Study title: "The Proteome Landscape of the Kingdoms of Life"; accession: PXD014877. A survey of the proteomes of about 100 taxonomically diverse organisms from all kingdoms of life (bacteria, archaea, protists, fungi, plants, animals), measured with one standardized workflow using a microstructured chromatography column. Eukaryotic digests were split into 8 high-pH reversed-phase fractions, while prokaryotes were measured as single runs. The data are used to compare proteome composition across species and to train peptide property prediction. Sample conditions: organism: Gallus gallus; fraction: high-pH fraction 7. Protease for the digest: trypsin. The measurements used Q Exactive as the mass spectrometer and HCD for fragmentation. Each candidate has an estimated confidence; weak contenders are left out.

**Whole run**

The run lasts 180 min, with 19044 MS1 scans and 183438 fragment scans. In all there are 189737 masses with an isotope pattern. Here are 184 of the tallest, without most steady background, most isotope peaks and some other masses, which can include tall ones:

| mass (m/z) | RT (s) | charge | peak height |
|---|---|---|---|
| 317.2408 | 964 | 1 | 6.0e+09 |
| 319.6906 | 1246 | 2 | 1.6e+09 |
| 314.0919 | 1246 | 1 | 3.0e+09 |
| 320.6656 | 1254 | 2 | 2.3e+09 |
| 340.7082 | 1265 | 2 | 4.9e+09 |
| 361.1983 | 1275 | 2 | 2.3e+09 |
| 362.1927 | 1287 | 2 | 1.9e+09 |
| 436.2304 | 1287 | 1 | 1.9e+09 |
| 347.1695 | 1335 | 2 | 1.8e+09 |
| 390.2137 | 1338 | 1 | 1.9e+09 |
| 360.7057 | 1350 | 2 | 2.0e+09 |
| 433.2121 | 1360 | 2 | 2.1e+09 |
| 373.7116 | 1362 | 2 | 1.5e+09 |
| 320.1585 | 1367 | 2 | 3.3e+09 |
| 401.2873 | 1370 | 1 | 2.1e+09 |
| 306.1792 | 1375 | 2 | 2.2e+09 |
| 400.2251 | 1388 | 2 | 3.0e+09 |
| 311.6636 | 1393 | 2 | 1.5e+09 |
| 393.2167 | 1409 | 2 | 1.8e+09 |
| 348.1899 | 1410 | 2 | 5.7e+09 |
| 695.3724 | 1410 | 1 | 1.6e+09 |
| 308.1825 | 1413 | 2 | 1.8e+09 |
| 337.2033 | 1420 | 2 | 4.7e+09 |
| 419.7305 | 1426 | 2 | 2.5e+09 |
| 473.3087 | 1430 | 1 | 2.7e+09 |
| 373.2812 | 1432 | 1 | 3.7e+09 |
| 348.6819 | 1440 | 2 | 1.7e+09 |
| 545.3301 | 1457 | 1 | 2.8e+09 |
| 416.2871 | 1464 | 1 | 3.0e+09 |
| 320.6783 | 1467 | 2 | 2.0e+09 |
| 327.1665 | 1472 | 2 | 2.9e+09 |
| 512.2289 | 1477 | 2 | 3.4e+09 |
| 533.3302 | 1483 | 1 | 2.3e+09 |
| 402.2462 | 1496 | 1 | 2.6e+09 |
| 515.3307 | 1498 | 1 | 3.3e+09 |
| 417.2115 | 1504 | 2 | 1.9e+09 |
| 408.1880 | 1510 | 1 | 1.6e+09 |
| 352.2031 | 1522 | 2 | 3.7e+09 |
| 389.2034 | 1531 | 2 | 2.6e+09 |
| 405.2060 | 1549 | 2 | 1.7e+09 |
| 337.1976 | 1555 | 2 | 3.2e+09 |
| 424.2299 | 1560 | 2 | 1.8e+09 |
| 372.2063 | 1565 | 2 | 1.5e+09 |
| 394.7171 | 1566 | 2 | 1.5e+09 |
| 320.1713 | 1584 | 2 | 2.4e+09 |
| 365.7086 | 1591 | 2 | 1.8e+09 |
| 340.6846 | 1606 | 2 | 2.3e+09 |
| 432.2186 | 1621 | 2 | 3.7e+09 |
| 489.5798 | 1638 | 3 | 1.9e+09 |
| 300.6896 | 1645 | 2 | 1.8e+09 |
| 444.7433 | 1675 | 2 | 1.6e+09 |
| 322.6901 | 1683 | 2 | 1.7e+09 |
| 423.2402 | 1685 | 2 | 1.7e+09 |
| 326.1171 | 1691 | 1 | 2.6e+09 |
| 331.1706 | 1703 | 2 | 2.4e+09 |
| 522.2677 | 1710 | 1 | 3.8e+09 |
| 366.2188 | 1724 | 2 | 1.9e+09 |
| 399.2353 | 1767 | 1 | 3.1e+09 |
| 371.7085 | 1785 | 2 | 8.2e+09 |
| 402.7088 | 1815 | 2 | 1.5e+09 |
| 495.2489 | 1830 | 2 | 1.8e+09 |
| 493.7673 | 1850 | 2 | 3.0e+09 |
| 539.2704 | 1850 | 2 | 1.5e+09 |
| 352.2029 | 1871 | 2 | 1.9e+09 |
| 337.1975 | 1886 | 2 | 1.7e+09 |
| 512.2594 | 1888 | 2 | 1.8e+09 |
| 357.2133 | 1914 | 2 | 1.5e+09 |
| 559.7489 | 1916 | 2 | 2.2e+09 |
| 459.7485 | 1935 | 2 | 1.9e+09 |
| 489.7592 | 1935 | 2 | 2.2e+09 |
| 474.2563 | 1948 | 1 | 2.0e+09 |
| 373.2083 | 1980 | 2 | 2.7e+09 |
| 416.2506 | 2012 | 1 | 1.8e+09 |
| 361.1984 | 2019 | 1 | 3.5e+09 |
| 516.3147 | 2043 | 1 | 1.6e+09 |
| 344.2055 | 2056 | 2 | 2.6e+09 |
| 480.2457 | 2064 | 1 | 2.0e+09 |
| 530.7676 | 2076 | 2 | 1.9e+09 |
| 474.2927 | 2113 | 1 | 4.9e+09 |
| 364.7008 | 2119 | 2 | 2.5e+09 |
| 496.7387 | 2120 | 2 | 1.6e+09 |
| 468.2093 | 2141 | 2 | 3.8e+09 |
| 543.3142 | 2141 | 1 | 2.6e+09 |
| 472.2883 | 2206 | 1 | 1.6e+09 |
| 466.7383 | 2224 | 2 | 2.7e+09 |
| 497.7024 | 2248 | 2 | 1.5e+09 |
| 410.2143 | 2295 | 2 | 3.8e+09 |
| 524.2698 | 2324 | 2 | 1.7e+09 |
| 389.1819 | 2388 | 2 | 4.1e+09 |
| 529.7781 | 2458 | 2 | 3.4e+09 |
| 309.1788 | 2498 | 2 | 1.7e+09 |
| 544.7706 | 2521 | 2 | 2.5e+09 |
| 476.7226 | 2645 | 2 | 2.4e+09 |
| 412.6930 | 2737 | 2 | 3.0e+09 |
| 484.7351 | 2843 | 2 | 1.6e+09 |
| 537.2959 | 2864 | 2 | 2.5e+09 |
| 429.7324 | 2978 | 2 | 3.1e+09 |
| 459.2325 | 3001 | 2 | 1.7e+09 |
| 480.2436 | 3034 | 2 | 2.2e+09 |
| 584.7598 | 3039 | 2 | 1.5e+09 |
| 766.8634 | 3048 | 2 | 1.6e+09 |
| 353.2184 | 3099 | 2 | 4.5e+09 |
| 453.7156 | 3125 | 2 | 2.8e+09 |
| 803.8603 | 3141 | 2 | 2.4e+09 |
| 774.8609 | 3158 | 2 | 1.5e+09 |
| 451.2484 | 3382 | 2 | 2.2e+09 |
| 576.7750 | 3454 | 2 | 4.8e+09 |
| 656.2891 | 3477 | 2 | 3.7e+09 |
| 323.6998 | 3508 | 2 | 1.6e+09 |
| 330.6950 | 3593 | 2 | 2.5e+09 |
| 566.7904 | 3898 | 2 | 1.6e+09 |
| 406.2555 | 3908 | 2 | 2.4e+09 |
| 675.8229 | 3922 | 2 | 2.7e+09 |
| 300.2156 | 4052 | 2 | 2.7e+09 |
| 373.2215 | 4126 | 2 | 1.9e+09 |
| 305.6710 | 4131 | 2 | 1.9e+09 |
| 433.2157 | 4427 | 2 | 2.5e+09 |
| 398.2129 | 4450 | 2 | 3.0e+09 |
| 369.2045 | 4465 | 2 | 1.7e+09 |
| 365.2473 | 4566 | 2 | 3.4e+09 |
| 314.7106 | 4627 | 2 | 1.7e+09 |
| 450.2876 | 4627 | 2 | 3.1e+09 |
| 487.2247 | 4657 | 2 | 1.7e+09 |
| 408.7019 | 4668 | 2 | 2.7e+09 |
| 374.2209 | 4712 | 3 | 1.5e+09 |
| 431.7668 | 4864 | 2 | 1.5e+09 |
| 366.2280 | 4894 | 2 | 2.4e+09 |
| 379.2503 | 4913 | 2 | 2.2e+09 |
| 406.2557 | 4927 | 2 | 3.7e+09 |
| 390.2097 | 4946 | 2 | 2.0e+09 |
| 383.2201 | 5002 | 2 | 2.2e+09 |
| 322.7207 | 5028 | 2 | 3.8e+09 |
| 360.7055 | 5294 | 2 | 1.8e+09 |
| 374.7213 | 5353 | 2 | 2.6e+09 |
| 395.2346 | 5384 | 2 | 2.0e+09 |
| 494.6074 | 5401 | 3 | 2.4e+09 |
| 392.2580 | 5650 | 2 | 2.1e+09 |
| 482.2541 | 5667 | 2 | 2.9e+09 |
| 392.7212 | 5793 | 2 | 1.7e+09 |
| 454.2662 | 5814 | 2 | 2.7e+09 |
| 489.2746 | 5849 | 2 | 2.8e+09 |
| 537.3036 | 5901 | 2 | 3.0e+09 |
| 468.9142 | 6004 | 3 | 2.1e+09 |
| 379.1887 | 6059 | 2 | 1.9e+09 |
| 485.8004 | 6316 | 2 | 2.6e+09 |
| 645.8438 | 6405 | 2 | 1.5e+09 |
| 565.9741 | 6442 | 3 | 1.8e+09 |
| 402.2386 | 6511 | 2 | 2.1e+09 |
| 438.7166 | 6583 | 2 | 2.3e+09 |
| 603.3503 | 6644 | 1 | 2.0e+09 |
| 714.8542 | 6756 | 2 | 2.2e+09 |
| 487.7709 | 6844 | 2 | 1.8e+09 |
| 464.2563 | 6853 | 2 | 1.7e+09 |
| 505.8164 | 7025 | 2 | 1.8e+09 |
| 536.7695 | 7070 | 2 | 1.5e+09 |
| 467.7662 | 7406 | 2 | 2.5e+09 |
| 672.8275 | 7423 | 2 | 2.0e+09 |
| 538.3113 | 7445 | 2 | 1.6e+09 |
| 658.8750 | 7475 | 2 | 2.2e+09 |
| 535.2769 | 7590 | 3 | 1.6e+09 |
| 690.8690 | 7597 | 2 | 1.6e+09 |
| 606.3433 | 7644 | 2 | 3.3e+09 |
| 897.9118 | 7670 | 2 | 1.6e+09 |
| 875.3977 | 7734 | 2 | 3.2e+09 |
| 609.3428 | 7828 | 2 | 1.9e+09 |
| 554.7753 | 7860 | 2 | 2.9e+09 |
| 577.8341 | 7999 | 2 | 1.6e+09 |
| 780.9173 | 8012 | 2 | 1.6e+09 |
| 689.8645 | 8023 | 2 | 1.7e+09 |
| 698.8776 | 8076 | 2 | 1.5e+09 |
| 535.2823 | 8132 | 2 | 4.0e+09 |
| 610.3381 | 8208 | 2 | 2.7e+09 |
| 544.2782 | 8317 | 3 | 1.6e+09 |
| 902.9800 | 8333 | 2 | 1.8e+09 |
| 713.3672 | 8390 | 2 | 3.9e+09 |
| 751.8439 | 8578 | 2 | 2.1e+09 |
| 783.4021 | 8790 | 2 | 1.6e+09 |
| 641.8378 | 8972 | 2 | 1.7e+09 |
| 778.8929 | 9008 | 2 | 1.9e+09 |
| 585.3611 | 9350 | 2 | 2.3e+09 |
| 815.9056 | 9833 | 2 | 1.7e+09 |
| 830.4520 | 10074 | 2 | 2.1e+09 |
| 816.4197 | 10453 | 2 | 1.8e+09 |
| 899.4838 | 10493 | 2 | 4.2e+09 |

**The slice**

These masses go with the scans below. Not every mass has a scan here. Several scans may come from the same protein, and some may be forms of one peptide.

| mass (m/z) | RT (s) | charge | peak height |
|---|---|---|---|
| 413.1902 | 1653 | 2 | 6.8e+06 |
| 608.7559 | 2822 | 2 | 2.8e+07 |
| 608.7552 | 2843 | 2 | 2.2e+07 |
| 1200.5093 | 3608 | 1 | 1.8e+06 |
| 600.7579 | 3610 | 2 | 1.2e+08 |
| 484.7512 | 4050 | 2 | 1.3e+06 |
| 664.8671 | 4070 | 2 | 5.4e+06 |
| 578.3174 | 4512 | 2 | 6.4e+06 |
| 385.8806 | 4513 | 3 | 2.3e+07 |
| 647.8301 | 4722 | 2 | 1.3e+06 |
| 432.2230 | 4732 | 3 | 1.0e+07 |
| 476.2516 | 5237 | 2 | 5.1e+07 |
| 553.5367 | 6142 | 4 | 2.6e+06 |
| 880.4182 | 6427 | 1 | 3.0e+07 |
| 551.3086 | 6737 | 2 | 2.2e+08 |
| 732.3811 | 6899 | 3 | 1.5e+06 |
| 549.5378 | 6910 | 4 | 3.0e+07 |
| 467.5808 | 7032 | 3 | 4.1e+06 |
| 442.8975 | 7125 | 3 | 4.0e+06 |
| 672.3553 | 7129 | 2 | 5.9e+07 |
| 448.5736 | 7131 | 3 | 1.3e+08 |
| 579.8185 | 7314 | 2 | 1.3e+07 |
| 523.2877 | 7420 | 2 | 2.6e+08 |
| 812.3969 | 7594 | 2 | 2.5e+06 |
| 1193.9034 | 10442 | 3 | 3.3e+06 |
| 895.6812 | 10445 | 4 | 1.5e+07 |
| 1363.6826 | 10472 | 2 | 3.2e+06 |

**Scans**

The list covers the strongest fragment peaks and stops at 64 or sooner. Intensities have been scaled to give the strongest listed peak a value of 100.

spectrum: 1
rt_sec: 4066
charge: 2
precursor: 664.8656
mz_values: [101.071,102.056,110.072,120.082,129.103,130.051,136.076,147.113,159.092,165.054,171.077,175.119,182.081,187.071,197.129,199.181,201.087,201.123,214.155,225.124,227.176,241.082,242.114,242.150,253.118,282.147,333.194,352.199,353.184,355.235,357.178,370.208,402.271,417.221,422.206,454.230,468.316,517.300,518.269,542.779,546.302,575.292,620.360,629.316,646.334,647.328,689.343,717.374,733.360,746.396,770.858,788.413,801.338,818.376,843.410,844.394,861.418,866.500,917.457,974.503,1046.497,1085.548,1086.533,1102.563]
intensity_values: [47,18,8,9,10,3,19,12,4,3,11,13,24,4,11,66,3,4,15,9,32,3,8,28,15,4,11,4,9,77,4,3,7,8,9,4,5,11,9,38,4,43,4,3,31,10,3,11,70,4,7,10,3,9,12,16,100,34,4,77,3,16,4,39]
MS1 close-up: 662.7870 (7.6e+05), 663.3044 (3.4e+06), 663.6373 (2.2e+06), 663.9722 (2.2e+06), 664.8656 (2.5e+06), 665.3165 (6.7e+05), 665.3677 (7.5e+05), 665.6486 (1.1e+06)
Interpretation: LIQIQSAGTQNR
Confidence in the match: 99%
Source protein: BEN domain containing 7 (BEND7, E1C1C9)
Annotated peaks: 101.07 is immonium Q | 175.12 is y1 | 199.18 is a2 | 214.16 is int(IQ-CO) | 227.18 is b2 | 242.15 is int(IQ) | 355.24 is b3 | 370.21 is int(QIQ) | 417.22 is y3 | 422.21 is y8-H2O²⁺ | 468.32 is b4 | 518.27 is y4 | 542.78 is y10-H2O²⁺ | 575.29 is y5 | 646.33 is y6 | 733.36 is y7 | 843.41 is y8-H2O | 844.39 is y8-NH3 | 861.42 is y8 | 974.50 is y9 | 1102.56 is y10

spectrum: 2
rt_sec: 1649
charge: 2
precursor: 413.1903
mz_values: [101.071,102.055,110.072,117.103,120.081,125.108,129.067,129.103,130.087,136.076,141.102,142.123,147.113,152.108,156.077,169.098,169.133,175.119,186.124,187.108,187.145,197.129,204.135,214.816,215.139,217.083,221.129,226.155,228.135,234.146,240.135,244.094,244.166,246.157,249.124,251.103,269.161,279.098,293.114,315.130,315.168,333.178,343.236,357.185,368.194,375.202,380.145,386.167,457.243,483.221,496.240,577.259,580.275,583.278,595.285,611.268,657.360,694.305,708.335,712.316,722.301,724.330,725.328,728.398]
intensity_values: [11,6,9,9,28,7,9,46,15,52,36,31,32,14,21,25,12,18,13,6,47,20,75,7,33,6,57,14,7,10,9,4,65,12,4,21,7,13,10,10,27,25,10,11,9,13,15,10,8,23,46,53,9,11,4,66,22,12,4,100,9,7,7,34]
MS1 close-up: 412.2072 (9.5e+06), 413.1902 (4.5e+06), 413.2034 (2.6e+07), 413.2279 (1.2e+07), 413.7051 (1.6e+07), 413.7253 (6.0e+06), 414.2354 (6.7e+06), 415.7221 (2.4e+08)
Interpretation: TFSDEAR
Confidence in the match: 70%
Source protein: Zinc finger and BTB domain-containing protein 14 (ZBTB14, Q92010), if the peptide is right
Annotated peaks: 102.06 is immonium E | 120.08 is immonium F | 175.12 is y1 | 221.13 is a2 | 246.16 is y2 | 249.12 is b2 | 357.19 is y3-H2O | 375.20 is y3 | 577.26 is y5 | 724.33 is y6

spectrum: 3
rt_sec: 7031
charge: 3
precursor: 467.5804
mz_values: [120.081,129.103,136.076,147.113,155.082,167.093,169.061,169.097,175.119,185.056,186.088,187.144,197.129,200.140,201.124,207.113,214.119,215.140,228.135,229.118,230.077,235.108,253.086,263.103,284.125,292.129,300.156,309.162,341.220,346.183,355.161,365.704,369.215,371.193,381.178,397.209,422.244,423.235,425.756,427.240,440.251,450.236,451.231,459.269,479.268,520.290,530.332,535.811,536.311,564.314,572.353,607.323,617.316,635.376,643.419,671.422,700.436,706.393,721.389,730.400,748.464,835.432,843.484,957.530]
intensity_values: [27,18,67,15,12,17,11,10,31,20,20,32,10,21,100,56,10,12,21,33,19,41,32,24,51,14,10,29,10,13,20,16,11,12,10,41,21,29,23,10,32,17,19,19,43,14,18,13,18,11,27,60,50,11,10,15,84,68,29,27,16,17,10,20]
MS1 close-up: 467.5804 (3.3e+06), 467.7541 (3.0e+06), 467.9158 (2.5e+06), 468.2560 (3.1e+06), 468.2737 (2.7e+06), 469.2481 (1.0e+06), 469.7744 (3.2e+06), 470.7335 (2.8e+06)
Interpretation: DNTINLIH[Carbamidomethyl]TFR
Confidence in the match: 90%
Source protein: Arp2/3 complex 34 kDa subunit (ARPC2, A0A8V0Z9S5)
Annotated peaks: 120.08 is immonium F | 175.12 is y1 | 230.08 is b2 | 300.16 is y4-H2O²⁺ | 309.16 is y4²⁺ | 341.22 is int(INL) | 365.70 is y5²⁺ | 422.24 is y6²⁺ | 423.24 is y3 | 479.27 is y7²⁺ | 535.81 is y8²⁺ | 617.32 is y4 | 730.40 is y5 | 843.48 is y6 | 957.53 is y7

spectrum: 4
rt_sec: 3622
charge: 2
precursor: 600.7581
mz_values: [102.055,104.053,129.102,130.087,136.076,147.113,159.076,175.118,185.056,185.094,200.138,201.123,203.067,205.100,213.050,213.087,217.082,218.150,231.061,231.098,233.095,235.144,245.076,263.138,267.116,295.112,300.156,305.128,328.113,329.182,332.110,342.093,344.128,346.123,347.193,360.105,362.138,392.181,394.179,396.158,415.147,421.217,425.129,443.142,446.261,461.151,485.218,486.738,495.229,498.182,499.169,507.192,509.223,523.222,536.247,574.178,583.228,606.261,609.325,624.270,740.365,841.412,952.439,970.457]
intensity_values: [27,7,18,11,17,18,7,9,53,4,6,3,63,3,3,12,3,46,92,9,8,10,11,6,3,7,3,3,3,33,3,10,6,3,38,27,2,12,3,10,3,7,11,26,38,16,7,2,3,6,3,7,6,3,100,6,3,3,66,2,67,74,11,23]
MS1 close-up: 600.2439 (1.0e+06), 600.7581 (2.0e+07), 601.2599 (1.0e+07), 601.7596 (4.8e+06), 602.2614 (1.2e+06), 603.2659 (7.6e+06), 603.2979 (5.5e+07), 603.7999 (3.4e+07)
Interpretation: DDETMYVEAK
Confidence in the match: 99%
Source protein: Arp2/3 complex 34 kDa subunit (ARPC2, A0A8V0Z9S5)
Annotated peaks: 102.06 is immonium E | 104.05 is immonium M | 129.10 is y1-H2O | 130.09 is y1-NH3 | 136.08 is immonium Y | 147.11 is y1 | 200.14 is y2-H2O | 201.12 is y2-NH3 | 203.07 is a2 | 205.10 is int(TM-CO) | 213.05 is b2-H2O | 213.09 is int(ET-H2O) | 217.08 is int(DE-CO) | 218.15 is y2 | 231.06 is b2 | 231.10 is int(ET) | 233.10 is int(TM) | 235.14 is int(YV-CO) | 245.08 is int(DE) | 263.14 is int(YV) | 267.12 is int(MY-CO) | 295.11 is int(MY) | 300.16 is int(VEA) | 328.11 is int(DET-H2O) | 329.18 is y3-H2O | 332.11 is a3 | 342.09 is b3-H2O | 344.13 is int(ETM-H2O) | 346.12 is int(DET) | 347.19 is y3 | 360.11 is b3 | 362.14 is int(ETM) | 392.18 is int(YVE) | 394.18 is int(MYV) | 396.16 is int(TMY) | 443.14 is b4-H2O | 446.26 is y4 | 461.15 is b4 | 495.23 is int(TMYV) | 523.22 is int(MYVE) | 574.18 is b5-H2O | 609.33 is y5 | 740.37 is y6 | 841.41 is y7 | 952.44 is y8-H2O | 970.46 is y8

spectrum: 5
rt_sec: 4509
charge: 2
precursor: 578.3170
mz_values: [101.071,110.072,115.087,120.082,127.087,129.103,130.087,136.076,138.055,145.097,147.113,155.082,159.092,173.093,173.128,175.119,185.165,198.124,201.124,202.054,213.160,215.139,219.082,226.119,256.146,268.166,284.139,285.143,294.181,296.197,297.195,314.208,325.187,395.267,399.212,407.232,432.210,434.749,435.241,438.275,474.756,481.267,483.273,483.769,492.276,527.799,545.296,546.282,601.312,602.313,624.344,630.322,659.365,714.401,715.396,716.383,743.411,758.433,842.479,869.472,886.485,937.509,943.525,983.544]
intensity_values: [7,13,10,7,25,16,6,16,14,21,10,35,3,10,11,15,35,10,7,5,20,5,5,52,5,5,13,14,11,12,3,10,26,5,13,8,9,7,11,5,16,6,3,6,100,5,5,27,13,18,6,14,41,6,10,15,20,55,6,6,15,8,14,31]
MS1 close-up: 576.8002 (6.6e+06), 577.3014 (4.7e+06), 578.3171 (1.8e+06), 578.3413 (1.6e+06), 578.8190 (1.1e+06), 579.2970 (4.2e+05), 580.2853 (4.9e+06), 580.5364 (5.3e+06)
Interpretation: TAPQVLFSHR
Confidence in the match: 99%
Source protein: Arp2/3 complex 34 kDa subunit (ARPC2, A0A8V0Z9S5)
Annotated peaks: 101.07 is immonium Q | 110.07 is immonium H | 120.08 is immonium F | 145.10 is a2 | 155.08 is b2-H2O | 173.09 is b2 | 175.12 is y1 | 185.17 is int(VL-CO) | 198.12 is int(PQ-CO) | 213.16 is int(VL) | 226.12 is int(PQ) | 325.19 is int(PQV) | 399.21 is y3 | 434.75 is y7-H2O²⁺ | 435.24 is y7-NH3²⁺ | 438.28 is int(PQVL) | 483.27 is y8-H2O²⁺ | 492.28 is y8²⁺ | 527.80 is y9²⁺ | 546.28 is y4 | 659.37 is y5 | 758.43 is y6 | 869.47 is y7-NH3 | 886.49 is y7 | 983.54 is y8

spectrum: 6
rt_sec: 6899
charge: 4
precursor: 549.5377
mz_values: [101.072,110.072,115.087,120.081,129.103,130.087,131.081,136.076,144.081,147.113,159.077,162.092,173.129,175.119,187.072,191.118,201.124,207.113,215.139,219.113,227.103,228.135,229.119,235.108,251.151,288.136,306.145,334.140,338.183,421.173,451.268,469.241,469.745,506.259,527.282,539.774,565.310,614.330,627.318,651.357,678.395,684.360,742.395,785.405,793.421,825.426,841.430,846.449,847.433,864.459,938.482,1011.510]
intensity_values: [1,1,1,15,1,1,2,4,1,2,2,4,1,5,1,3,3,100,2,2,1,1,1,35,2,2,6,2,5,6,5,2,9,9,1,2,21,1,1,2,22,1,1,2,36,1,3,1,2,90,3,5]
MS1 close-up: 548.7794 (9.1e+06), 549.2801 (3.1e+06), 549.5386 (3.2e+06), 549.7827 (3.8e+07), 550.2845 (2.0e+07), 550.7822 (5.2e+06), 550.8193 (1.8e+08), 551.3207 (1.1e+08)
Interpretation: LHTVYQTVELPETHQMLR
Confidence in the match: 90%
Source protein: Short-chain specific acyl-CoA dehydrogenase, mitochondrial (ACADS, Q5ZL56)
Annotated peaks: 101.07 is immonium Q | 110.07 is immonium H | 136.08 is immonium Y | 175.12 is y1 | 251.15 is b2 | 451.27 is b4 | 506.26 is y8²⁺ | 527.28 is b9-H2O²⁺ | 614.33 is b5 | 627.32 is y10²⁺ | 684.36 is y5 | 742.40 is b6 | 785.41 is y6 | 825.43 is b7-H2O | 1011.51 is y8

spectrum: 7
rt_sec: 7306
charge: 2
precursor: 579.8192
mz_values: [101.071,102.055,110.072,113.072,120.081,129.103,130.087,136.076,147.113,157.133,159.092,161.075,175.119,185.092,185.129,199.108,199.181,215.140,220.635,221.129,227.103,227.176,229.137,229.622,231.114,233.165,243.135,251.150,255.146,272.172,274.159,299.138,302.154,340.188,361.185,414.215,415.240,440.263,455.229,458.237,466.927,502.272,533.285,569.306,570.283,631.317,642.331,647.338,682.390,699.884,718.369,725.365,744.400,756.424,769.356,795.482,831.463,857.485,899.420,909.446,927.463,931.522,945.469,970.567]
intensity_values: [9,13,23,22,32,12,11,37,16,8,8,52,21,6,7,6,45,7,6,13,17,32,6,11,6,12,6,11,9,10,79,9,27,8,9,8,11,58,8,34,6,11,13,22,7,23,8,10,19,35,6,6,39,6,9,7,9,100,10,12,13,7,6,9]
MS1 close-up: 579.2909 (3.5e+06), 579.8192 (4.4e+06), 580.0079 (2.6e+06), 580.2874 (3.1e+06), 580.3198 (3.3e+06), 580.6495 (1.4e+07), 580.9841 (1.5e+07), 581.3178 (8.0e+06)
Interpretation: [Carbamidomethyl]-MILLEVNNR
Confidence in the match: 65%
Other possibilities: M[Carbamidomethyl]ILLEVNNR, probability 20%
Source protein: Arp2/3 complex 34 kDa subunit (ARPC2, A0A8V0Z9S5)
Annotated peaks under the best match: 102.06 is immonium E | 161.08 is a1 | 175.12 is y1 | 274.16 is a2 | 302.15 is b2 | 415.24 is b3 | 502.27 is y4 | 631.32 is y5 | 744.40 is y6 | 857.49 is y7 | 970.57 is y8

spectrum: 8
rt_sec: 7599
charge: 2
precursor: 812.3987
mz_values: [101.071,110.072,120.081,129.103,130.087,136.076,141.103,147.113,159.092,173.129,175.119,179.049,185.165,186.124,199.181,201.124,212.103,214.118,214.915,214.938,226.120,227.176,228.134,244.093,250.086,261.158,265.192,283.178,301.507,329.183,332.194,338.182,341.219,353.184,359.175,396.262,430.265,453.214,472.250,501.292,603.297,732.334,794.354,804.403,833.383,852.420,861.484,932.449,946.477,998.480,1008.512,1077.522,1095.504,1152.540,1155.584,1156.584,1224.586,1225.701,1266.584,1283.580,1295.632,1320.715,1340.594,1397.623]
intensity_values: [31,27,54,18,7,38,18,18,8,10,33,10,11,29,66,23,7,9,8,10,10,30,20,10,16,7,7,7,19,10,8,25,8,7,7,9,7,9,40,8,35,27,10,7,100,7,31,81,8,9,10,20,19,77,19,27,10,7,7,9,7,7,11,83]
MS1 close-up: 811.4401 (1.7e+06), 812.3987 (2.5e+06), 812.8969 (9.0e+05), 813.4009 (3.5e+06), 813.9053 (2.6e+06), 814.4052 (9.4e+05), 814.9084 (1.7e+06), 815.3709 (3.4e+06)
Interpretation: ILGGMGYVTEMPAER
Confidence in the match: 99%
Source protein: Short-chain specific acyl-CoA dehydrogenase, mitochondrial (ACADS, Q5ZL56)
Annotated peaks: 136.08 is immonium Y | 173.13 is int(VT-CO) | 175.12 is y1 | 199.18 is a2 | 201.12 is int(VT) | 227.18 is b2 | 228.13 is int(LGG) | 341.22 is b4 | 359.18 is int(LGGM) | 603.30 is y5 | 732.33 is y6 | 833.38 is y7 | 932.45 is y8 | 1077.52 is y9-H2O | 1095.50 is y9 | 1152.54 is b11 | 1283.58 is y11 | 1340.59 is y12 | 1397.62 is y13

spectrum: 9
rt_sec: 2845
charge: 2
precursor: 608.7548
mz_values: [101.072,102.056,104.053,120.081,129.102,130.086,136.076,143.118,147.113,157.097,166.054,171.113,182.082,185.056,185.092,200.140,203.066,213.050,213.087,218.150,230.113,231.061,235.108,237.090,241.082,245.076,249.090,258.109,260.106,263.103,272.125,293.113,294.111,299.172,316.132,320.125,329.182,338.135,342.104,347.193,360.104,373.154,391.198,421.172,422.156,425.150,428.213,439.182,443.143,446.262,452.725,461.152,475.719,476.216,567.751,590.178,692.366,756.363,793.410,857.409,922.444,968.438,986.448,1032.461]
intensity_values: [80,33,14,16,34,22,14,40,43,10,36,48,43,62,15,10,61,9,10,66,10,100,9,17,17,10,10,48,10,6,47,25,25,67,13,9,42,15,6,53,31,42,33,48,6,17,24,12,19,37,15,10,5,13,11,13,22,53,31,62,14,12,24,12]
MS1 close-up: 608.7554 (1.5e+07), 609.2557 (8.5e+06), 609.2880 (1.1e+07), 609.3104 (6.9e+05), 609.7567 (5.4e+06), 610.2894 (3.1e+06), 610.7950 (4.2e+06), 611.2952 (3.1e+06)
Compared with scan 4, the neutral mass is about 15.99 Da heavier. The peaks in common include scan 4's b2, b3, b4, y1, y2, y3 and y4. Shifted by that mass: scan 4's y6 to 756.36, y7 to 857.41, y8 to 986.45.
Interpretation: DDETM[Oxidation]YVEAK
Confidence in the match: 99%
Source protein: Arp2/3 complex 34 kDa subunit (ARPC2, A0A8V0Z9S5)
Annotated peaks: 102.06 is immonium E | 104.05 is immonium M | 129.10 is y1-H2O | 130.09 is y1-NH3 | 136.08 is immonium Y | 147.11 is y1 | 200.14 is y2-H2O | 203.07 is a2 | 213.05 is b2-H2O | 218.15 is y2 | 231.06 is b2 | 329.18 is y3-H2O | 347.19 is y3 | 360.10 is b3 | 443.14 is b4-H2O | 446.26 is y4 | 461.15 is b4 | 590.18 is b5-H2O | 692.37 is y6-CH4SO | 756.36 is y6 | 793.41 is y7-CH4SO | 857.41 is y7 | 968.44 is y8-H2O | 986.45 is y8

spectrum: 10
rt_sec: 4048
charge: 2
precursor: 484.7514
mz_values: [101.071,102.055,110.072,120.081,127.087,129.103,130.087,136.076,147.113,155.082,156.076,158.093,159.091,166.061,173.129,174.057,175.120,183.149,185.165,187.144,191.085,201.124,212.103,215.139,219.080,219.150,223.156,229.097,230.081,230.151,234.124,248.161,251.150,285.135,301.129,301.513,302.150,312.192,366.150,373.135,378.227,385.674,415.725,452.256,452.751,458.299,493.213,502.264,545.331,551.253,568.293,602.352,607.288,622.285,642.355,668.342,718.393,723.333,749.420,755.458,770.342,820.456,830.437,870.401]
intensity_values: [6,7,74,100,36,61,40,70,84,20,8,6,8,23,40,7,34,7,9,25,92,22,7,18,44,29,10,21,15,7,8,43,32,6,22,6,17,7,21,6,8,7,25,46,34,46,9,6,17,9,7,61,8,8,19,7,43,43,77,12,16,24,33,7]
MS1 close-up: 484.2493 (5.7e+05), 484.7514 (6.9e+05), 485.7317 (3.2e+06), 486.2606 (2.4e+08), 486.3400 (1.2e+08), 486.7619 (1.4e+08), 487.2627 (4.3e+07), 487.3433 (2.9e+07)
Interpretation: M[Oxidation]AFGSPITK at M+1
Confidence in the match: 99%
Source protein: Short-chain specific acyl-CoA dehydrogenase, mitochondrial (ACADS, Q5ZL56)
Annotated peaks: 120.08 is immonium F | 129.10 is y1-H2O | 130.09 is y1-NH3 | 147.11 is y1 | 155.08 is b2-CH4SO | 191.09 is a2 | 219.08 is b2 | 230.15 is y2-H2O | 248.16 is y2 | 302.15 is b3-CH4SO | 312.19 is int(PIT) | 366.15 is b3 | 458.30 is y4 | 545.33 is y5 | 602.35 is y6 | 749.42 is y7 | 820.46 is y8

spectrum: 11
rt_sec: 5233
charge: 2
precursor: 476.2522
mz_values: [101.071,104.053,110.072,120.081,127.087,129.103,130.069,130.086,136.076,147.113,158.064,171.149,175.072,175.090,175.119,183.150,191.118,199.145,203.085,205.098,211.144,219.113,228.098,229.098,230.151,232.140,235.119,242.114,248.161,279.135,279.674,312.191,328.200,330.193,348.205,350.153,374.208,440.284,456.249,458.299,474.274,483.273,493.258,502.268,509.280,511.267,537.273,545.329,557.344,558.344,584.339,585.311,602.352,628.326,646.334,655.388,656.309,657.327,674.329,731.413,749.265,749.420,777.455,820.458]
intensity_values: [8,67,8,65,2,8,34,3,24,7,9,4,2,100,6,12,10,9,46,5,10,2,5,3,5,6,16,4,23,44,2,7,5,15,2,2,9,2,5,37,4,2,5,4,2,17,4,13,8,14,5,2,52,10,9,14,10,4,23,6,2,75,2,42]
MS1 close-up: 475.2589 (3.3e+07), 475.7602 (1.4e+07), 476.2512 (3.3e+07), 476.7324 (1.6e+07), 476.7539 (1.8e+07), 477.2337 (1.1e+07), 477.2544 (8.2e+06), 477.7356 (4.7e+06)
Interpretation: MAFGSPITK
Confidence in the match: 99%
Source protein: Short-chain specific acyl-CoA dehydrogenase, mitochondrial (ACADS, Q5ZL56)
Annotated peaks: 104.05 is immonium M | 120.08 is immonium F | 129.10 is y1-H2O | 130.09 is y1-NH3 | 147.11 is y1 | 175.09 is a2 | 183.15 is int(PI-CO) | 191.12 is int(AF-CO) | 203.09 is b2 | 205.10 is int(FG) | 211.14 is int(PI) | 219.11 is int(AF) | 230.15 is y2-H2O | 242.11 is int(GSP) | 248.16 is y2 | 312.19 is int(PIT) | 350.15 is b3 | 440.28 is y4-H2O | 458.30 is y4 | 545.33 is y5 | 584.34 is y6-H2O | 602.35 is y6 | 731.41 is y7-H2O | 749.42 is y7 | 820.46 is y8

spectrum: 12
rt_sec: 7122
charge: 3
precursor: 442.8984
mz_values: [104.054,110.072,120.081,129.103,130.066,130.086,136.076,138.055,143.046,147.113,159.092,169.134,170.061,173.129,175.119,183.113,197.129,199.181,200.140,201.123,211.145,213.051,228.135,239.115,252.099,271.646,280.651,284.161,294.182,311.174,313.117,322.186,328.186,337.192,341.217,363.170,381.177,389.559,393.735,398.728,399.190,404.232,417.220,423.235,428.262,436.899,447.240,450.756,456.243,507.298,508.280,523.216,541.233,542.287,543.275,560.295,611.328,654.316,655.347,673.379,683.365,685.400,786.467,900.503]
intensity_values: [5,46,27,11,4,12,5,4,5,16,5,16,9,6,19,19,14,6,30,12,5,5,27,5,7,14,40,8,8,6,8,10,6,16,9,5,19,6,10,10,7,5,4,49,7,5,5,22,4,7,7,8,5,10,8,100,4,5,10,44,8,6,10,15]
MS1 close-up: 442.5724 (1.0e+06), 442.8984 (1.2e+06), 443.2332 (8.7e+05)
Interpretation: DN[Ammonia-loss]TINLIHTFR
Confidence in the match: 70%
Source protein: Arp2/3 complex 34 kDa subunit (ARPC2, A0A8V0Z9S5), if the peptide is right
Annotated peaks: 110.07 is immonium H | 120.08 is immonium F | 175.12 is y1 | 200.14 is int(IN-CO) | 213.05 is b2 | 228.14 is int(IN) | 239.12 is int(HT) | 271.65 is y4-H2O²⁺ | 280.65 is y4²⁺ | 322.19 is y2 | 328.19 is y5-H2O²⁺ | 337.19 is y5²⁺ | 341.22 is int(INL) | 393.74 is y6²⁺ | 423.24 is y3 | 436.90 is p-H2O³⁺ | 450.76 is y7²⁺ | 507.30 is y8²⁺ | 523.22 is b5-H2O | 541.23 is b5 | 542.29 is y4-H2O | 560.30 is y4 | 654.32 is b6 | 673.38 is y5 | 786.47 is y6 | 900.50 is y7

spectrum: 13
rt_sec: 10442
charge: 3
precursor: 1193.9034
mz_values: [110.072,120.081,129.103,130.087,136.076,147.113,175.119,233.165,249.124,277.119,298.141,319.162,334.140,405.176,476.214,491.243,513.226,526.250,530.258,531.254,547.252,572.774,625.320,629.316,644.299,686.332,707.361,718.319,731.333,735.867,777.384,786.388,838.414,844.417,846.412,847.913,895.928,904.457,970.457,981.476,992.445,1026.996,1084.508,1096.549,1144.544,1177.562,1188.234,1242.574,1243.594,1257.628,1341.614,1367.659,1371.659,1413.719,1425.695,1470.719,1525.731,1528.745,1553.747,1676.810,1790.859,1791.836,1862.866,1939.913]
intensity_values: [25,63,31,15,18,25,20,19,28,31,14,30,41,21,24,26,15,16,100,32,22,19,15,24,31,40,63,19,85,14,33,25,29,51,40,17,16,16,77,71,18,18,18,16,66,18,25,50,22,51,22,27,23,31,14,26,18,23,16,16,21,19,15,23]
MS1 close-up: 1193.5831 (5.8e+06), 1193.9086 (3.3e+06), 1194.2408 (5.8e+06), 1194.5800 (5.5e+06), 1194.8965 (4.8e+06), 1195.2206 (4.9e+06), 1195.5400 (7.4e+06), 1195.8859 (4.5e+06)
Interpretation: FEGAAAGNKPEAVEVTFADFDGVLYHISNPNGDK
Confidence in the match: 99%
Source protein: Arp2/3 complex 34 kDa subunit (ARPC2, A0A8V0Z9S5)
Annotated peaks: 110.07 is immonium H | 120.08 is immonium F | 129.10 is y1-H2O | 130.09 is y1-NH3 | 136.08 is immonium Y | 147.11 is y1 | 249.12 is a2 | 277.12 is b2 | 298.14 is int(PEA) | 319.16 is y3 | 334.14 is b3 | 405.18 is b4 | 476.21 is b5 | 491.24 is y9²⁺ | 513.23 is y5-NH3 | 526.25 is int(PEAVE) | 530.26 is y5 | 547.25 is b6 | 572.77 is y10²⁺ | 625.32 is int(PEAVEV) | 629.32 is y11²⁺ | 644.30 is y6 | 686.33 is b14²⁺ | 707.36 is y13²⁺ | 718.32 is b8 | 731.33 is y7 | 735.87 is b15²⁺ | 777.38 is b16-H2O²⁺ | 786.39 is b16²⁺ | 838.41 is y15²⁺ | 844.42 is y8 | 846.41 is b9 | 895.93 is y16²⁺ | 981.48 is y9 | 1144.54 is y10 | 1188.23 is p-NH3³⁺ | 1257.63 is y11 | 1367.66 is y25²⁺ | 1371.66 is b14 | 1413.72 is y13 | 1470.72 is b15 | 1525.73 is b29²⁺ | 1528.75 is y14

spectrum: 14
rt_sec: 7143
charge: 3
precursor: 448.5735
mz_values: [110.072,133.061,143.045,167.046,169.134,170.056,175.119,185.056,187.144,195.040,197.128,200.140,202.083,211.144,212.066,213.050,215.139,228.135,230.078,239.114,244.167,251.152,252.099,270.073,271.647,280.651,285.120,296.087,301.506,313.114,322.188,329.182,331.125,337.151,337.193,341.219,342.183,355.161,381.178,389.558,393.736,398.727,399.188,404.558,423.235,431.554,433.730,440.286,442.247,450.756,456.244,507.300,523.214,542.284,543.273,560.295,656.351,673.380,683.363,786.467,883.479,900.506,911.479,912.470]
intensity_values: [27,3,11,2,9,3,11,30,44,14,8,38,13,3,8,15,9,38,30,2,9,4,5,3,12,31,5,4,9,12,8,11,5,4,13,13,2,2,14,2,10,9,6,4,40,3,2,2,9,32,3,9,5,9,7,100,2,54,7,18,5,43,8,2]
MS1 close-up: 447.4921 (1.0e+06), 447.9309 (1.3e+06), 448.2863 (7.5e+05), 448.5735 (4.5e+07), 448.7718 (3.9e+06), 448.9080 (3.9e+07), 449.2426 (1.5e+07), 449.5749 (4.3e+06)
Relative to scan 3, this peptide measures about 57.02 Da lighter. Recurring here: that scan's b2, y1 and y3. Shifted by that mass, divided by the ion's charge: scan 3's y4 to 560.30, y4²⁺ to 280.65, y5 to 673.38, y5²⁺ to 337.19, y6 to 786.47.
Interpretation: DNTINLIHTFR
Confidence in the match: 99%
Source protein: Arp2/3 complex 34 kDa subunit (ARPC2, A0A8V0Z9S5)
Annotated peaks: 110.07 is immonium H | 175.12 is y1 | 187.14 is int(TI-CO) | 197.13 is int(TI-H2O) | 200.14 is int(IN-CO) | 202.08 is a2 | 212.07 is b2-H2O | 213.05 is b2-NH3 | 215.14 is int(TI) | 228.14 is int(IN) | 230.08 is b2 | 239.11 is int(HT) | 251.15 is int(IH) | 271.65 is y4-H2O²⁺ | 280.65 is y4²⁺ | 313.11 is b3-H2O | 322.19 is y2 | 329.18 is int(NTI) | 331.13 is b3 | 337.19 is y5²⁺ | 341.22 is int(INL) | 393.74 is y6²⁺ | 423.24 is y3 | 442.25 is y7-NH3²⁺ | 450.76 is y7²⁺ | 507.30 is y8²⁺ | 542.28 is y4-H2O | 543.27 is y4-NH3 | 560.30 is y4 | 656.35 is y5-NH3 | 673.38 is y5 | 786.47 is y6 | 883.48 is y7-NH3 | 900.51 is y7

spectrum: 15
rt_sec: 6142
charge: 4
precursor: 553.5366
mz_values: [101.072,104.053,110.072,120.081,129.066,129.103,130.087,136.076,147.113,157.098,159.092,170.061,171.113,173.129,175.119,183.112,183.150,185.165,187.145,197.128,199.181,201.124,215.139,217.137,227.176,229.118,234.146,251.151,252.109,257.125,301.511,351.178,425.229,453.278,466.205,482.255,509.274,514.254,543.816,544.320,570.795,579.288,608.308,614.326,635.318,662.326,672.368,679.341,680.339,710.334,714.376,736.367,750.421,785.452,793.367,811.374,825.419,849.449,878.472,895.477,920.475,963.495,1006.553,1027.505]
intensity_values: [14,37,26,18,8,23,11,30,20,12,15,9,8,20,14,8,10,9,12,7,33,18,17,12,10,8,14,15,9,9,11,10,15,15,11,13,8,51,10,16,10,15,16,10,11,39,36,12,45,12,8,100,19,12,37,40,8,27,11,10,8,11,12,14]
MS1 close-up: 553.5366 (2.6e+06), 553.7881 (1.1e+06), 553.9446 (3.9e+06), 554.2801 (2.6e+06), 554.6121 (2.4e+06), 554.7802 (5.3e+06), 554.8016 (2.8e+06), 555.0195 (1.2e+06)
Compared with scan 6, this peptide measures about 16.00 Da heavier. Recurring here: scan 6's b2, b5 and y1. Moved by the same mass, divided by the ion's charge: scan 6's y8 to 1027.51, y8²⁺ to 514.25, y10²⁺ to 635.32.
Interpretation: LHTVYQTVELPETHQM[Oxidation]LR
Confidence in the match: 90%
Source protein: Short-chain specific acyl-CoA dehydrogenase, mitochondrial (ACADS, Q5ZL56)
Annotated peaks: 101.07 is immonium Q | 104.05 is immonium M | 110.07 is immonium H | 136.08 is immonium Y | 175.12 is y1 | 251.15 is b2 | 482.26 is y8-CH4SO²⁺ | 514.25 is y8²⁺ | 570.80 is y9²⁺ | 614.33 is b5 | 635.32 is y10²⁺ | 825.42 is b7-H2O | 1027.51 is y8
Another precursor seems to contribute: GGHVDLTMLGAM[Oxidation]QVSK (3+), giving 147.11 is y1 | 234.15 is y2 | 252.11 is b3 | 351.18 is b4 | 466.21 is b5 | 579.29 is b6 | 608.31 is y5 | 680.34 is b7 | 736.37 is y7 | 811.37 is b8 | 849.45 is y8

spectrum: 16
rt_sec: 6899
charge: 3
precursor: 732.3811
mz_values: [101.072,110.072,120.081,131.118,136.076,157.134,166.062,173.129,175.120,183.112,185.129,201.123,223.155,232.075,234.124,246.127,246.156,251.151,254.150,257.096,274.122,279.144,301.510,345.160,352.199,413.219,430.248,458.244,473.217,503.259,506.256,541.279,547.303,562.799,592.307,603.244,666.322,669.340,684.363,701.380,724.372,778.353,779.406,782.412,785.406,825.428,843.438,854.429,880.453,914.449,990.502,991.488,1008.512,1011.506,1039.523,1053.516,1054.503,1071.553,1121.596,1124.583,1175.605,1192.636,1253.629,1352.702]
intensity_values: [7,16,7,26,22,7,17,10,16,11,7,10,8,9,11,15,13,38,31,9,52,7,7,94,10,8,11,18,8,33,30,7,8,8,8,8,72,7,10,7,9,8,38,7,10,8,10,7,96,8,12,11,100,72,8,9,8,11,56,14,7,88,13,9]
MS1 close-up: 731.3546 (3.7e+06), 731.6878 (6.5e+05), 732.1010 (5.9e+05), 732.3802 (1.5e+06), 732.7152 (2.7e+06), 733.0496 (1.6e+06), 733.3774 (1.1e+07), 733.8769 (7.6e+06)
The same neutral mass as scan 6, in a different charge state and at about the same time. Shared peaks include scan 6's b2, y1, y5, y6, y8 and y8²⁺.
Interpretation: LHTVYQTVELPETHQMLR
Confidence in the match: 99%
Source protein: Short-chain specific acyl-CoA dehydrogenase, mitochondrial (ACADS, Q5ZL56)
Annotated peaks: 101.07 is immonium Q | 110.07 is immonium H | 136.08 is immonium Y | 175.12 is y1 | 223.16 is a2 | 251.15 is b2 | 352.20 is b3 | 413.22 is b7-H2O²⁺ | 506.26 is y8²⁺ | 547.30 is y4 | 562.80 is y9²⁺ | 684.36 is y5 | 724.37 is b6-H2O | 782.41 is y13-H2O²⁺ | 785.41 is y6 | 825.43 is b7-H2O | 843.44 is b7 | 914.45 is y7 | 1011.51 is y8 | 1071.55 is b9 | 1124.58 is y9 | 1253.63 is y10 | 1352.70 is y11

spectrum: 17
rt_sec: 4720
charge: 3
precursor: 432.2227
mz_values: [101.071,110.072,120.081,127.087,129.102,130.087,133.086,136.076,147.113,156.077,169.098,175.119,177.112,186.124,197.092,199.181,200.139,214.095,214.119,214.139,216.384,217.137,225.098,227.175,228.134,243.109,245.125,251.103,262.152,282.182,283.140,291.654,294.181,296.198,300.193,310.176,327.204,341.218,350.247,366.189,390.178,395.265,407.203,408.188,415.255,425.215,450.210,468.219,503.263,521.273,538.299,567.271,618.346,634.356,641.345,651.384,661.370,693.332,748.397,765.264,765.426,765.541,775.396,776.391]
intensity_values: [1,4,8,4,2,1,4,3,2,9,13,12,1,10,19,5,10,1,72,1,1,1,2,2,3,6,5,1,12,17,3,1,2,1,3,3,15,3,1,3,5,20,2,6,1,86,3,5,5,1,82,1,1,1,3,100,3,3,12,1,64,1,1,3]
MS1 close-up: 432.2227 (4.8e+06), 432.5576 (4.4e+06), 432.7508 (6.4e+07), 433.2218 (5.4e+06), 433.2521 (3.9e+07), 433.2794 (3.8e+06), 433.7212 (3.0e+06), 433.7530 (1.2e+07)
Interpretation: ASHTAPQVLFSH
Confidence in the match: 90%
Source protein: Arp2/3 complex 34 kDa subunit (ARPC2, A0A8V0Z9S5)
Annotated peaks: 101.07 is immonium Q | 110.07 is immonium H | 120.08 is immonium F | 156.08 is y1 | 225.10 is y2-H2O | 243.11 is y2 | 283.14 is b6²⁺ | 390.18 is y3 | 450.21 is b5-H2O | 468.22 is b5 | 503.26 is y4 | 693.33 is b7

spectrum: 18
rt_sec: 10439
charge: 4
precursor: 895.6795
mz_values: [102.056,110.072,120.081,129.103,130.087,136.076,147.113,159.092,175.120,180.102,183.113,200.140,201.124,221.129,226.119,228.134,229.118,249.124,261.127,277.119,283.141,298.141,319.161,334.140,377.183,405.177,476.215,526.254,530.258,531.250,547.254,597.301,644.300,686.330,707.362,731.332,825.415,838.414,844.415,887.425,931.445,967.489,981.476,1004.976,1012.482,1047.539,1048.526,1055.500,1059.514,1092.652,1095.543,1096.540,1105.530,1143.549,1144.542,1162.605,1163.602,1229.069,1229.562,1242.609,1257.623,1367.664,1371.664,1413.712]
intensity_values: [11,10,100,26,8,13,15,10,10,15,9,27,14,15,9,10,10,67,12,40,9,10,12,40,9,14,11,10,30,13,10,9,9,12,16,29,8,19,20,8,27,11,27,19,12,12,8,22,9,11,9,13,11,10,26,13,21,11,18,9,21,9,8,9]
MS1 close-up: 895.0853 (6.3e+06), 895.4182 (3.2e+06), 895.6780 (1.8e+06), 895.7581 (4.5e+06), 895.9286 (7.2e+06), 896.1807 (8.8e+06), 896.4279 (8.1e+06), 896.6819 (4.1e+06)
The same neutral mass as scan 13, at another charge and at about the same time. Shared peaks include scan 13's y8, y9, y10, y11, y13, y13²⁺, y15²⁺ and y25²⁺.
Interpretation: FEGAAAGNKPEAVEVTFADFDGVLYHISNPNGDK
Confidence in the match: 99%
Source protein: Arp2/3 complex 34 kDa subunit (ARPC2, A0A8V0Z9S5)
Annotated peaks: 102.06 is immonium E | 110.07 is immonium H | 120.08 is immonium F | 129.10 is y1-H2O | 130.09 is y1-NH3 | 136.08 is immonium Y | 147.11 is y1 | 183.11 is int(VT-H2O) | 201.12 is int(VT) | 229.12 is int(VE) | 249.12 is a2 | 277.12 is b2 | 298.14 is int(PEA) | 319.16 is y3 | 334.14 is b3 | 377.18 is a4 | 405.18 is b4 | 476.22 is b5 | 526.25 is int(PEAVE) | 530.26 is y5 | 547.25 is b6 | 644.30 is y6 | 686.33 is b14²⁺ | 707.36 is y13²⁺ | 731.33 is y7 | 838.41 is y15²⁺ | 844.42 is y8 | 931.45 is y17²⁺ | 981.48 is y9 | 1004.98 is y18²⁺ | 1055.50 is y19²⁺ | 1143.55 is b12 | 1144.54 is y10 | 1242.61 is b13 | 1257.62 is y11 | 1367.66 is y25²⁺ | 1371.66 is b14 | 1413.71 is y13

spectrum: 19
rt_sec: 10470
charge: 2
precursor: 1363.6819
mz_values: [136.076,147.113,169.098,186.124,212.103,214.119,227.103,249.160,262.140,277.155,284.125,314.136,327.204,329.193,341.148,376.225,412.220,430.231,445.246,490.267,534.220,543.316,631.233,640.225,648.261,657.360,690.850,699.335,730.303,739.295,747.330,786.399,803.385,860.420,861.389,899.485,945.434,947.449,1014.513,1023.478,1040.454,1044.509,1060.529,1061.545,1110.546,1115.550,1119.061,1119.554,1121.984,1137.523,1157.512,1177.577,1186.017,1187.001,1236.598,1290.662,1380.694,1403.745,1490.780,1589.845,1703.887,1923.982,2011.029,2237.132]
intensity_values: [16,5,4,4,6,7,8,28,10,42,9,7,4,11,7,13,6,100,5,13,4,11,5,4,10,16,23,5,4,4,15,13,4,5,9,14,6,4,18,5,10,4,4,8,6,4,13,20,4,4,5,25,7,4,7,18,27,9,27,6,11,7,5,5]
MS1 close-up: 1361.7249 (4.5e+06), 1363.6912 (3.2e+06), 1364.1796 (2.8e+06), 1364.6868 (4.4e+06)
Interpretation: YLVNPESGYNVSLLYDLENLPADK
Confidence in the match: 99%
Source protein: Arp2/3 complex 34 kDa subunit (ARPC2, A0A8V0Z9S5)
Annotated peaks: 136.08 is immonium Y | 147.11 is y1 | 169.10 is int(PA) | 186.12 is int(VN-CO) | 212.10 is int(NP) | 214.12 is int(VN) | 227.10 is int(PE) | 249.16 is a2 | 262.14 is y2 | 277.16 is b2 | 284.13 is int(PAD) | 314.14 is int(PES) | 327.20 is int(LVN) | 341.15 is int(NPE) | 376.23 is b3 | 412.22 is y4-H2O | 430.23 is y4 | 490.27 is b4 | 534.22 is int(PESGY) | 543.32 is y5 | 648.26 is int(PESGYN) | 657.36 is y6 | 699.34 is b6-NH3 | 786.40 is y7 | 860.42 is b8 | 899.49 is y8 | 1014.51 is y9 | 1023.48 is b9 | 1110.55 is y20-NH3²⁺ | 1119.06 is y20²⁺ | 1119.55 is y20²⁺+i | 1137.52 is b10 | 1177.58 is y10 | 1236.60 is b11 | 1290.66 is y11 | 1403.75 is y12 | 1490.78 is y13 | 1589.85 is y14 | 1703.89 is y15 | 1923.98 is y17

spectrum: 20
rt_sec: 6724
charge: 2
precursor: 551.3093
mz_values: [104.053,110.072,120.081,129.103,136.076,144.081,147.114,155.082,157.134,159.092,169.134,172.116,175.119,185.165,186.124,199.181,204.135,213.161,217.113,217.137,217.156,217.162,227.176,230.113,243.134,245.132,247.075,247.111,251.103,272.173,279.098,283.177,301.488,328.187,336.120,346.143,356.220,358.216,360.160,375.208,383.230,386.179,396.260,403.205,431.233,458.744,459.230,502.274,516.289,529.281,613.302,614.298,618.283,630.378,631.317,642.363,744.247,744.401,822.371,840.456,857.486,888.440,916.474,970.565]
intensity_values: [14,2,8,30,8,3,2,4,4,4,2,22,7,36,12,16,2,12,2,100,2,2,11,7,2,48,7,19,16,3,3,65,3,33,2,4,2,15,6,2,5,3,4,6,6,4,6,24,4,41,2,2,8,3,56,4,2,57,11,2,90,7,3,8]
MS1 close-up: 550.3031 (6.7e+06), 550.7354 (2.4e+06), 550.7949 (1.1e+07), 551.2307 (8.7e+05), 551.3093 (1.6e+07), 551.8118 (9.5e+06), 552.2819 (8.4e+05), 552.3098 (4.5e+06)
Interpretation: MILLEVNNR
Confidence in the match: 99%
Source protein: Arp2/3 complex 34 kDa subunit (ARPC2, A0A8V0Z9S5)
Annotated peaks: 104.05 is immonium M | 175.12 is y1 | 199.18 is int(IL-CO) | 217.14 is a2 | 227.18 is int(IL) | 243.13 is int(LE) | 245.13 is b2 | 356.22 is int(LLE) | 358.22 is b3 | 386.18 is y3-NH3 | 403.21 is y3 | 502.27 is y4 | 613.30 is y5-H2O | 631.32 is y5 | 744.40 is y6 | 840.46 is y7-NH3 | 857.49 is y7 | 970.57 is y8

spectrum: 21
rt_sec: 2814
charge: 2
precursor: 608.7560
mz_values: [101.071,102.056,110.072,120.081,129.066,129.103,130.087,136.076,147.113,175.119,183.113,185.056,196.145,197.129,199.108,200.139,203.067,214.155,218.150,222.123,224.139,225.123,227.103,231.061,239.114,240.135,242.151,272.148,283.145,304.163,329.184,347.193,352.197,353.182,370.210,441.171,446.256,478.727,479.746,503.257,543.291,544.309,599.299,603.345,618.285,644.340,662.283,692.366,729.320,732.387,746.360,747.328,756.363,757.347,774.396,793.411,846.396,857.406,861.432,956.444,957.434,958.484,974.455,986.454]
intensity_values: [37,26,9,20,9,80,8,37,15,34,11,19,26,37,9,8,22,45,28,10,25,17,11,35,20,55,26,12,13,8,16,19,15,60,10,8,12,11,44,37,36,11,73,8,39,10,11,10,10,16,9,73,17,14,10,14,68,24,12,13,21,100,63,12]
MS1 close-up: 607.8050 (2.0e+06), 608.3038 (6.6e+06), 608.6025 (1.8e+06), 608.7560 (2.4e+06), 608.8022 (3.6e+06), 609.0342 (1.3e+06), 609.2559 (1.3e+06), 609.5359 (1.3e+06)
The same precursor as scan 9. The peaks in common include scan 9's b2, y1, y2, y3, y4, y6, y7 and y8.
Interpretation: DDETM[Oxidation]YVEAK
Confidence in the match: 99%
Source protein: Arp2/3 complex 34 kDa subunit (ARPC2, A0A8V0Z9S5)
Annotated peaks: 102.06 is immonium E | 129.10 is y1-H2O | 130.09 is y1-NH3 | 136.08 is immonium Y | 147.11 is y1 | 200.14 is y2-H2O | 203.07 is a2 | 218.15 is y2 | 231.06 is b2 | 329.18 is y3-H2O | 347.19 is y3 | 446.26 is y4 | 692.37 is y6-CH4SO | 756.36 is y6 | 793.41 is y7-CH4SO | 857.41 is y7 | 986.45 is y8
Another precursor seems to contribute: QLQVEDAQER (2+), giving 175.12 is y1 | 242.15 is b2 | 304.16 is y2 | 370.21 is b3 | 503.26 is y4 | 618.29 is y5 | 747.33 is y6 | 846.40 is y7 | 974.46 is y8

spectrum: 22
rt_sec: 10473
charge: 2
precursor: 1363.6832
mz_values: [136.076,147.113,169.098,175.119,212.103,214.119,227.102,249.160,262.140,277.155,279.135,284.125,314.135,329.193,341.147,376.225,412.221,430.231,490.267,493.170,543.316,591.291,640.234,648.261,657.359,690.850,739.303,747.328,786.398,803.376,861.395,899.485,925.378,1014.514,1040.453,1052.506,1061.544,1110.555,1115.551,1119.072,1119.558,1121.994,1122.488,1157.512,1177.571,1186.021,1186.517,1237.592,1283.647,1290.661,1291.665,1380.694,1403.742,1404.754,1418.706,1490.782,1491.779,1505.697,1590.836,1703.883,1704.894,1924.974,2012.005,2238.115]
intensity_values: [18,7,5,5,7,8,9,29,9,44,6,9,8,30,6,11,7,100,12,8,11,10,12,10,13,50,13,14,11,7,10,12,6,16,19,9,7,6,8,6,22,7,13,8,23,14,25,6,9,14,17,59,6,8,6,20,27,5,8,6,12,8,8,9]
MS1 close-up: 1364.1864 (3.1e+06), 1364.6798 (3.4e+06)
Same precursor as scan 19 and at about the same time. Shared peaks include that scan's y7, y8, y9, y10, y11, y12, y13 and y15.
Interpretation: YLVNPESGYNVSLLYDLENLPADK
Confidence in the match: 99%
Source protein: Arp2/3 complex 34 kDa subunit (ARPC2, A0A8V0Z9S5)
Annotated peaks: 136.08 is immonium Y | 147.11 is y1 | 169.10 is int(PA) | 212.10 is int(NP) | 214.12 is int(VN) | 227.10 is int(PE) | 249.16 is a2 | 262.14 is y2 | 277.16 is b2 | 284.13 is int(PAD) | 314.14 is int(PES) | 341.15 is int(NPE) | 376.23 is b3 | 412.22 is y4-H2O | 430.23 is y4 | 490.27 is b4 | 543.32 is y5 | 648.26 is int(PESGYN) | 657.36 is y6 | 786.40 is y7 | 899.49 is y8 | 1014.51 is y9 | 1177.57 is y10 | 1290.66 is y11 | 1291.67 is y11+i | 1403.74 is y12 | 1404.75 is y12+i | 1418.71 is b13-H2O | 1490.78 is y13 | 1491.78 is y13+i | 1703.88 is y15 | 1704.89 is y15+i

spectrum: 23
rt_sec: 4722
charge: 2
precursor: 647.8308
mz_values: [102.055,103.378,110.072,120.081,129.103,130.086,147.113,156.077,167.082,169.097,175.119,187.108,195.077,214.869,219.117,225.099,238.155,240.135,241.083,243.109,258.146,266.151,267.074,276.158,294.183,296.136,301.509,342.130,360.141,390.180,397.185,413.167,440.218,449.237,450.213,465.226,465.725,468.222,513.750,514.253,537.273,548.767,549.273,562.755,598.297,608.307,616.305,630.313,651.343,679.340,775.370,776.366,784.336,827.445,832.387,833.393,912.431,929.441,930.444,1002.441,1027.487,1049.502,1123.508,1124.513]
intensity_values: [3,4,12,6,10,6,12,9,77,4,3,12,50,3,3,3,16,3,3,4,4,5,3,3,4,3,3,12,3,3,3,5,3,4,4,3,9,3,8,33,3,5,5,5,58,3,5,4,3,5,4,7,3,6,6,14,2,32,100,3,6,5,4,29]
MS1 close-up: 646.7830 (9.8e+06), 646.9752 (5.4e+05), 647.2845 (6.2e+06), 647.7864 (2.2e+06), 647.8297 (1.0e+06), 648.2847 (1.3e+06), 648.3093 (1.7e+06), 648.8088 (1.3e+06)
The same neutral mass as scan 17, in a different charge state and at about the same time. Recurring here: scan 17's b5, y1, y2 and y3.
Interpretation: ASHTAPQVLFSH
Confidence in the match: 70%
Source protein: Arp2/3 complex 34 kDa subunit (ARPC2, A0A8V0Z9S5), if the peptide is right
Annotated peaks: 110.07 is immonium H | 120.08 is immonium F | 156.08 is y1 | 225.10 is y2-H2O | 243.11 is y2 | 296.14 is b3 | 390.18 is y3 | 397.19 is b4 | 450.21 is b5-H2O | 468.22 is b5 | 775.37 is b8-NH3 | 827.45 is y7

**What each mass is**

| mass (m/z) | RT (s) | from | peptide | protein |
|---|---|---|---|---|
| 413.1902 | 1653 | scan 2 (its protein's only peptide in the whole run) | TFSDEAR (uncertain) | ZBTB14, if the peptide is right (rests on one peptide) |
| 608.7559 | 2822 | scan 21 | DDETM[Oxidation]YVEAK | ARPC2 |
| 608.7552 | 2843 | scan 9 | DDETM[Oxidation]YVEAK | ARPC2 |
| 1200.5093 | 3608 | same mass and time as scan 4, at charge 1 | DDETMYVEAK | ARPC2 |
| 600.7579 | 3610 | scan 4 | DDETMYVEAK | ARPC2 |
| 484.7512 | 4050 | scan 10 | M[Oxidation]AFGSPITK at M+1 | ACADS |
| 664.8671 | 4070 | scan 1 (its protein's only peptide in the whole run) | LIQIQSAGTQNR | BEND7 (rests on one peptide) |
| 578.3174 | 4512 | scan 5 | TAPQVLFSHR | ARPC2 |
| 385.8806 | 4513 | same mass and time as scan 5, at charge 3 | TAPQVLFSHR | ARPC2 |
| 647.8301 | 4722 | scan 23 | ASHTAPQVLFSH (uncertain) | ARPC2, if the peptide is right |
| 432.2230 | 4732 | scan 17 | ASHTAPQVLFSH | ARPC2 |
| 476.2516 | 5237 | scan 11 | MAFGSPITK | ACADS |
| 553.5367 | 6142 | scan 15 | LHTVYQTVELPETHQM[Oxidation]LR | ACADS |
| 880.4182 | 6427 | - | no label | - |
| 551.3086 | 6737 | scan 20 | MILLEVNNR | ARPC2 |
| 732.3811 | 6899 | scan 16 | LHTVYQTVELPETHQMLR | ACADS |
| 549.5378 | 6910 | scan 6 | LHTVYQTVELPETHQMLR | ACADS |
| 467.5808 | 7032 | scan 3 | DNTINLIH[Carbamidomethyl]TFR | ARPC2 |
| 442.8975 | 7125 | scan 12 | DN[Ammonia-loss]TINLIHTFR (uncertain) | ARPC2, if the peptide is right |
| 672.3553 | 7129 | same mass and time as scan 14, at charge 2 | DNTINLIHTFR | ARPC2 |
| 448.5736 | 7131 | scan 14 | DNTINLIHTFR | ARPC2 |
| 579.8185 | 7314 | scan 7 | [Carbamidomethyl]-MILLEVNNR (site uncertain) | ARPC2 |
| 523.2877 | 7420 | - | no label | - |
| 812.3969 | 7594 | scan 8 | ILGGMGYVTEMPAER | ACADS |
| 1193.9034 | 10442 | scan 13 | FEGAAAGNKPEAVEVTFADFDGVLYHISNPNGDK | ARPC2 |
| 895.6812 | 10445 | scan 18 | FEGAAAGNKPEAVEVTFADFDGVLYHISNPNGDK | ARPC2 |
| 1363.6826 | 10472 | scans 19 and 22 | YLVNPESGYNVSLLYDLENLPADK | ARPC2 |

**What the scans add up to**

- Scans 3, 4, 5, 7, 9, 13, 14, 17, 18, 19, 20, 21 and 22: 7 peptides of Arp2/3 complex 34 kDa subunit (ARPC2, A0A8V0Z9S5). These scans cover residues 1-9, 19-52, 83-106, 148-157, 191-203 and 238-248 of its 368 residues. Scans 12 and 23 may belong here too.
- Scans 6, 8, 10, 11, 15 and 16: 3 peptides of Short-chain specific acyl-CoA dehydrogenase, mitochondrial (ACADS, Q5ZL56). These scans cover residues 29-46, 302-310 and 370-384 of its 416 residues.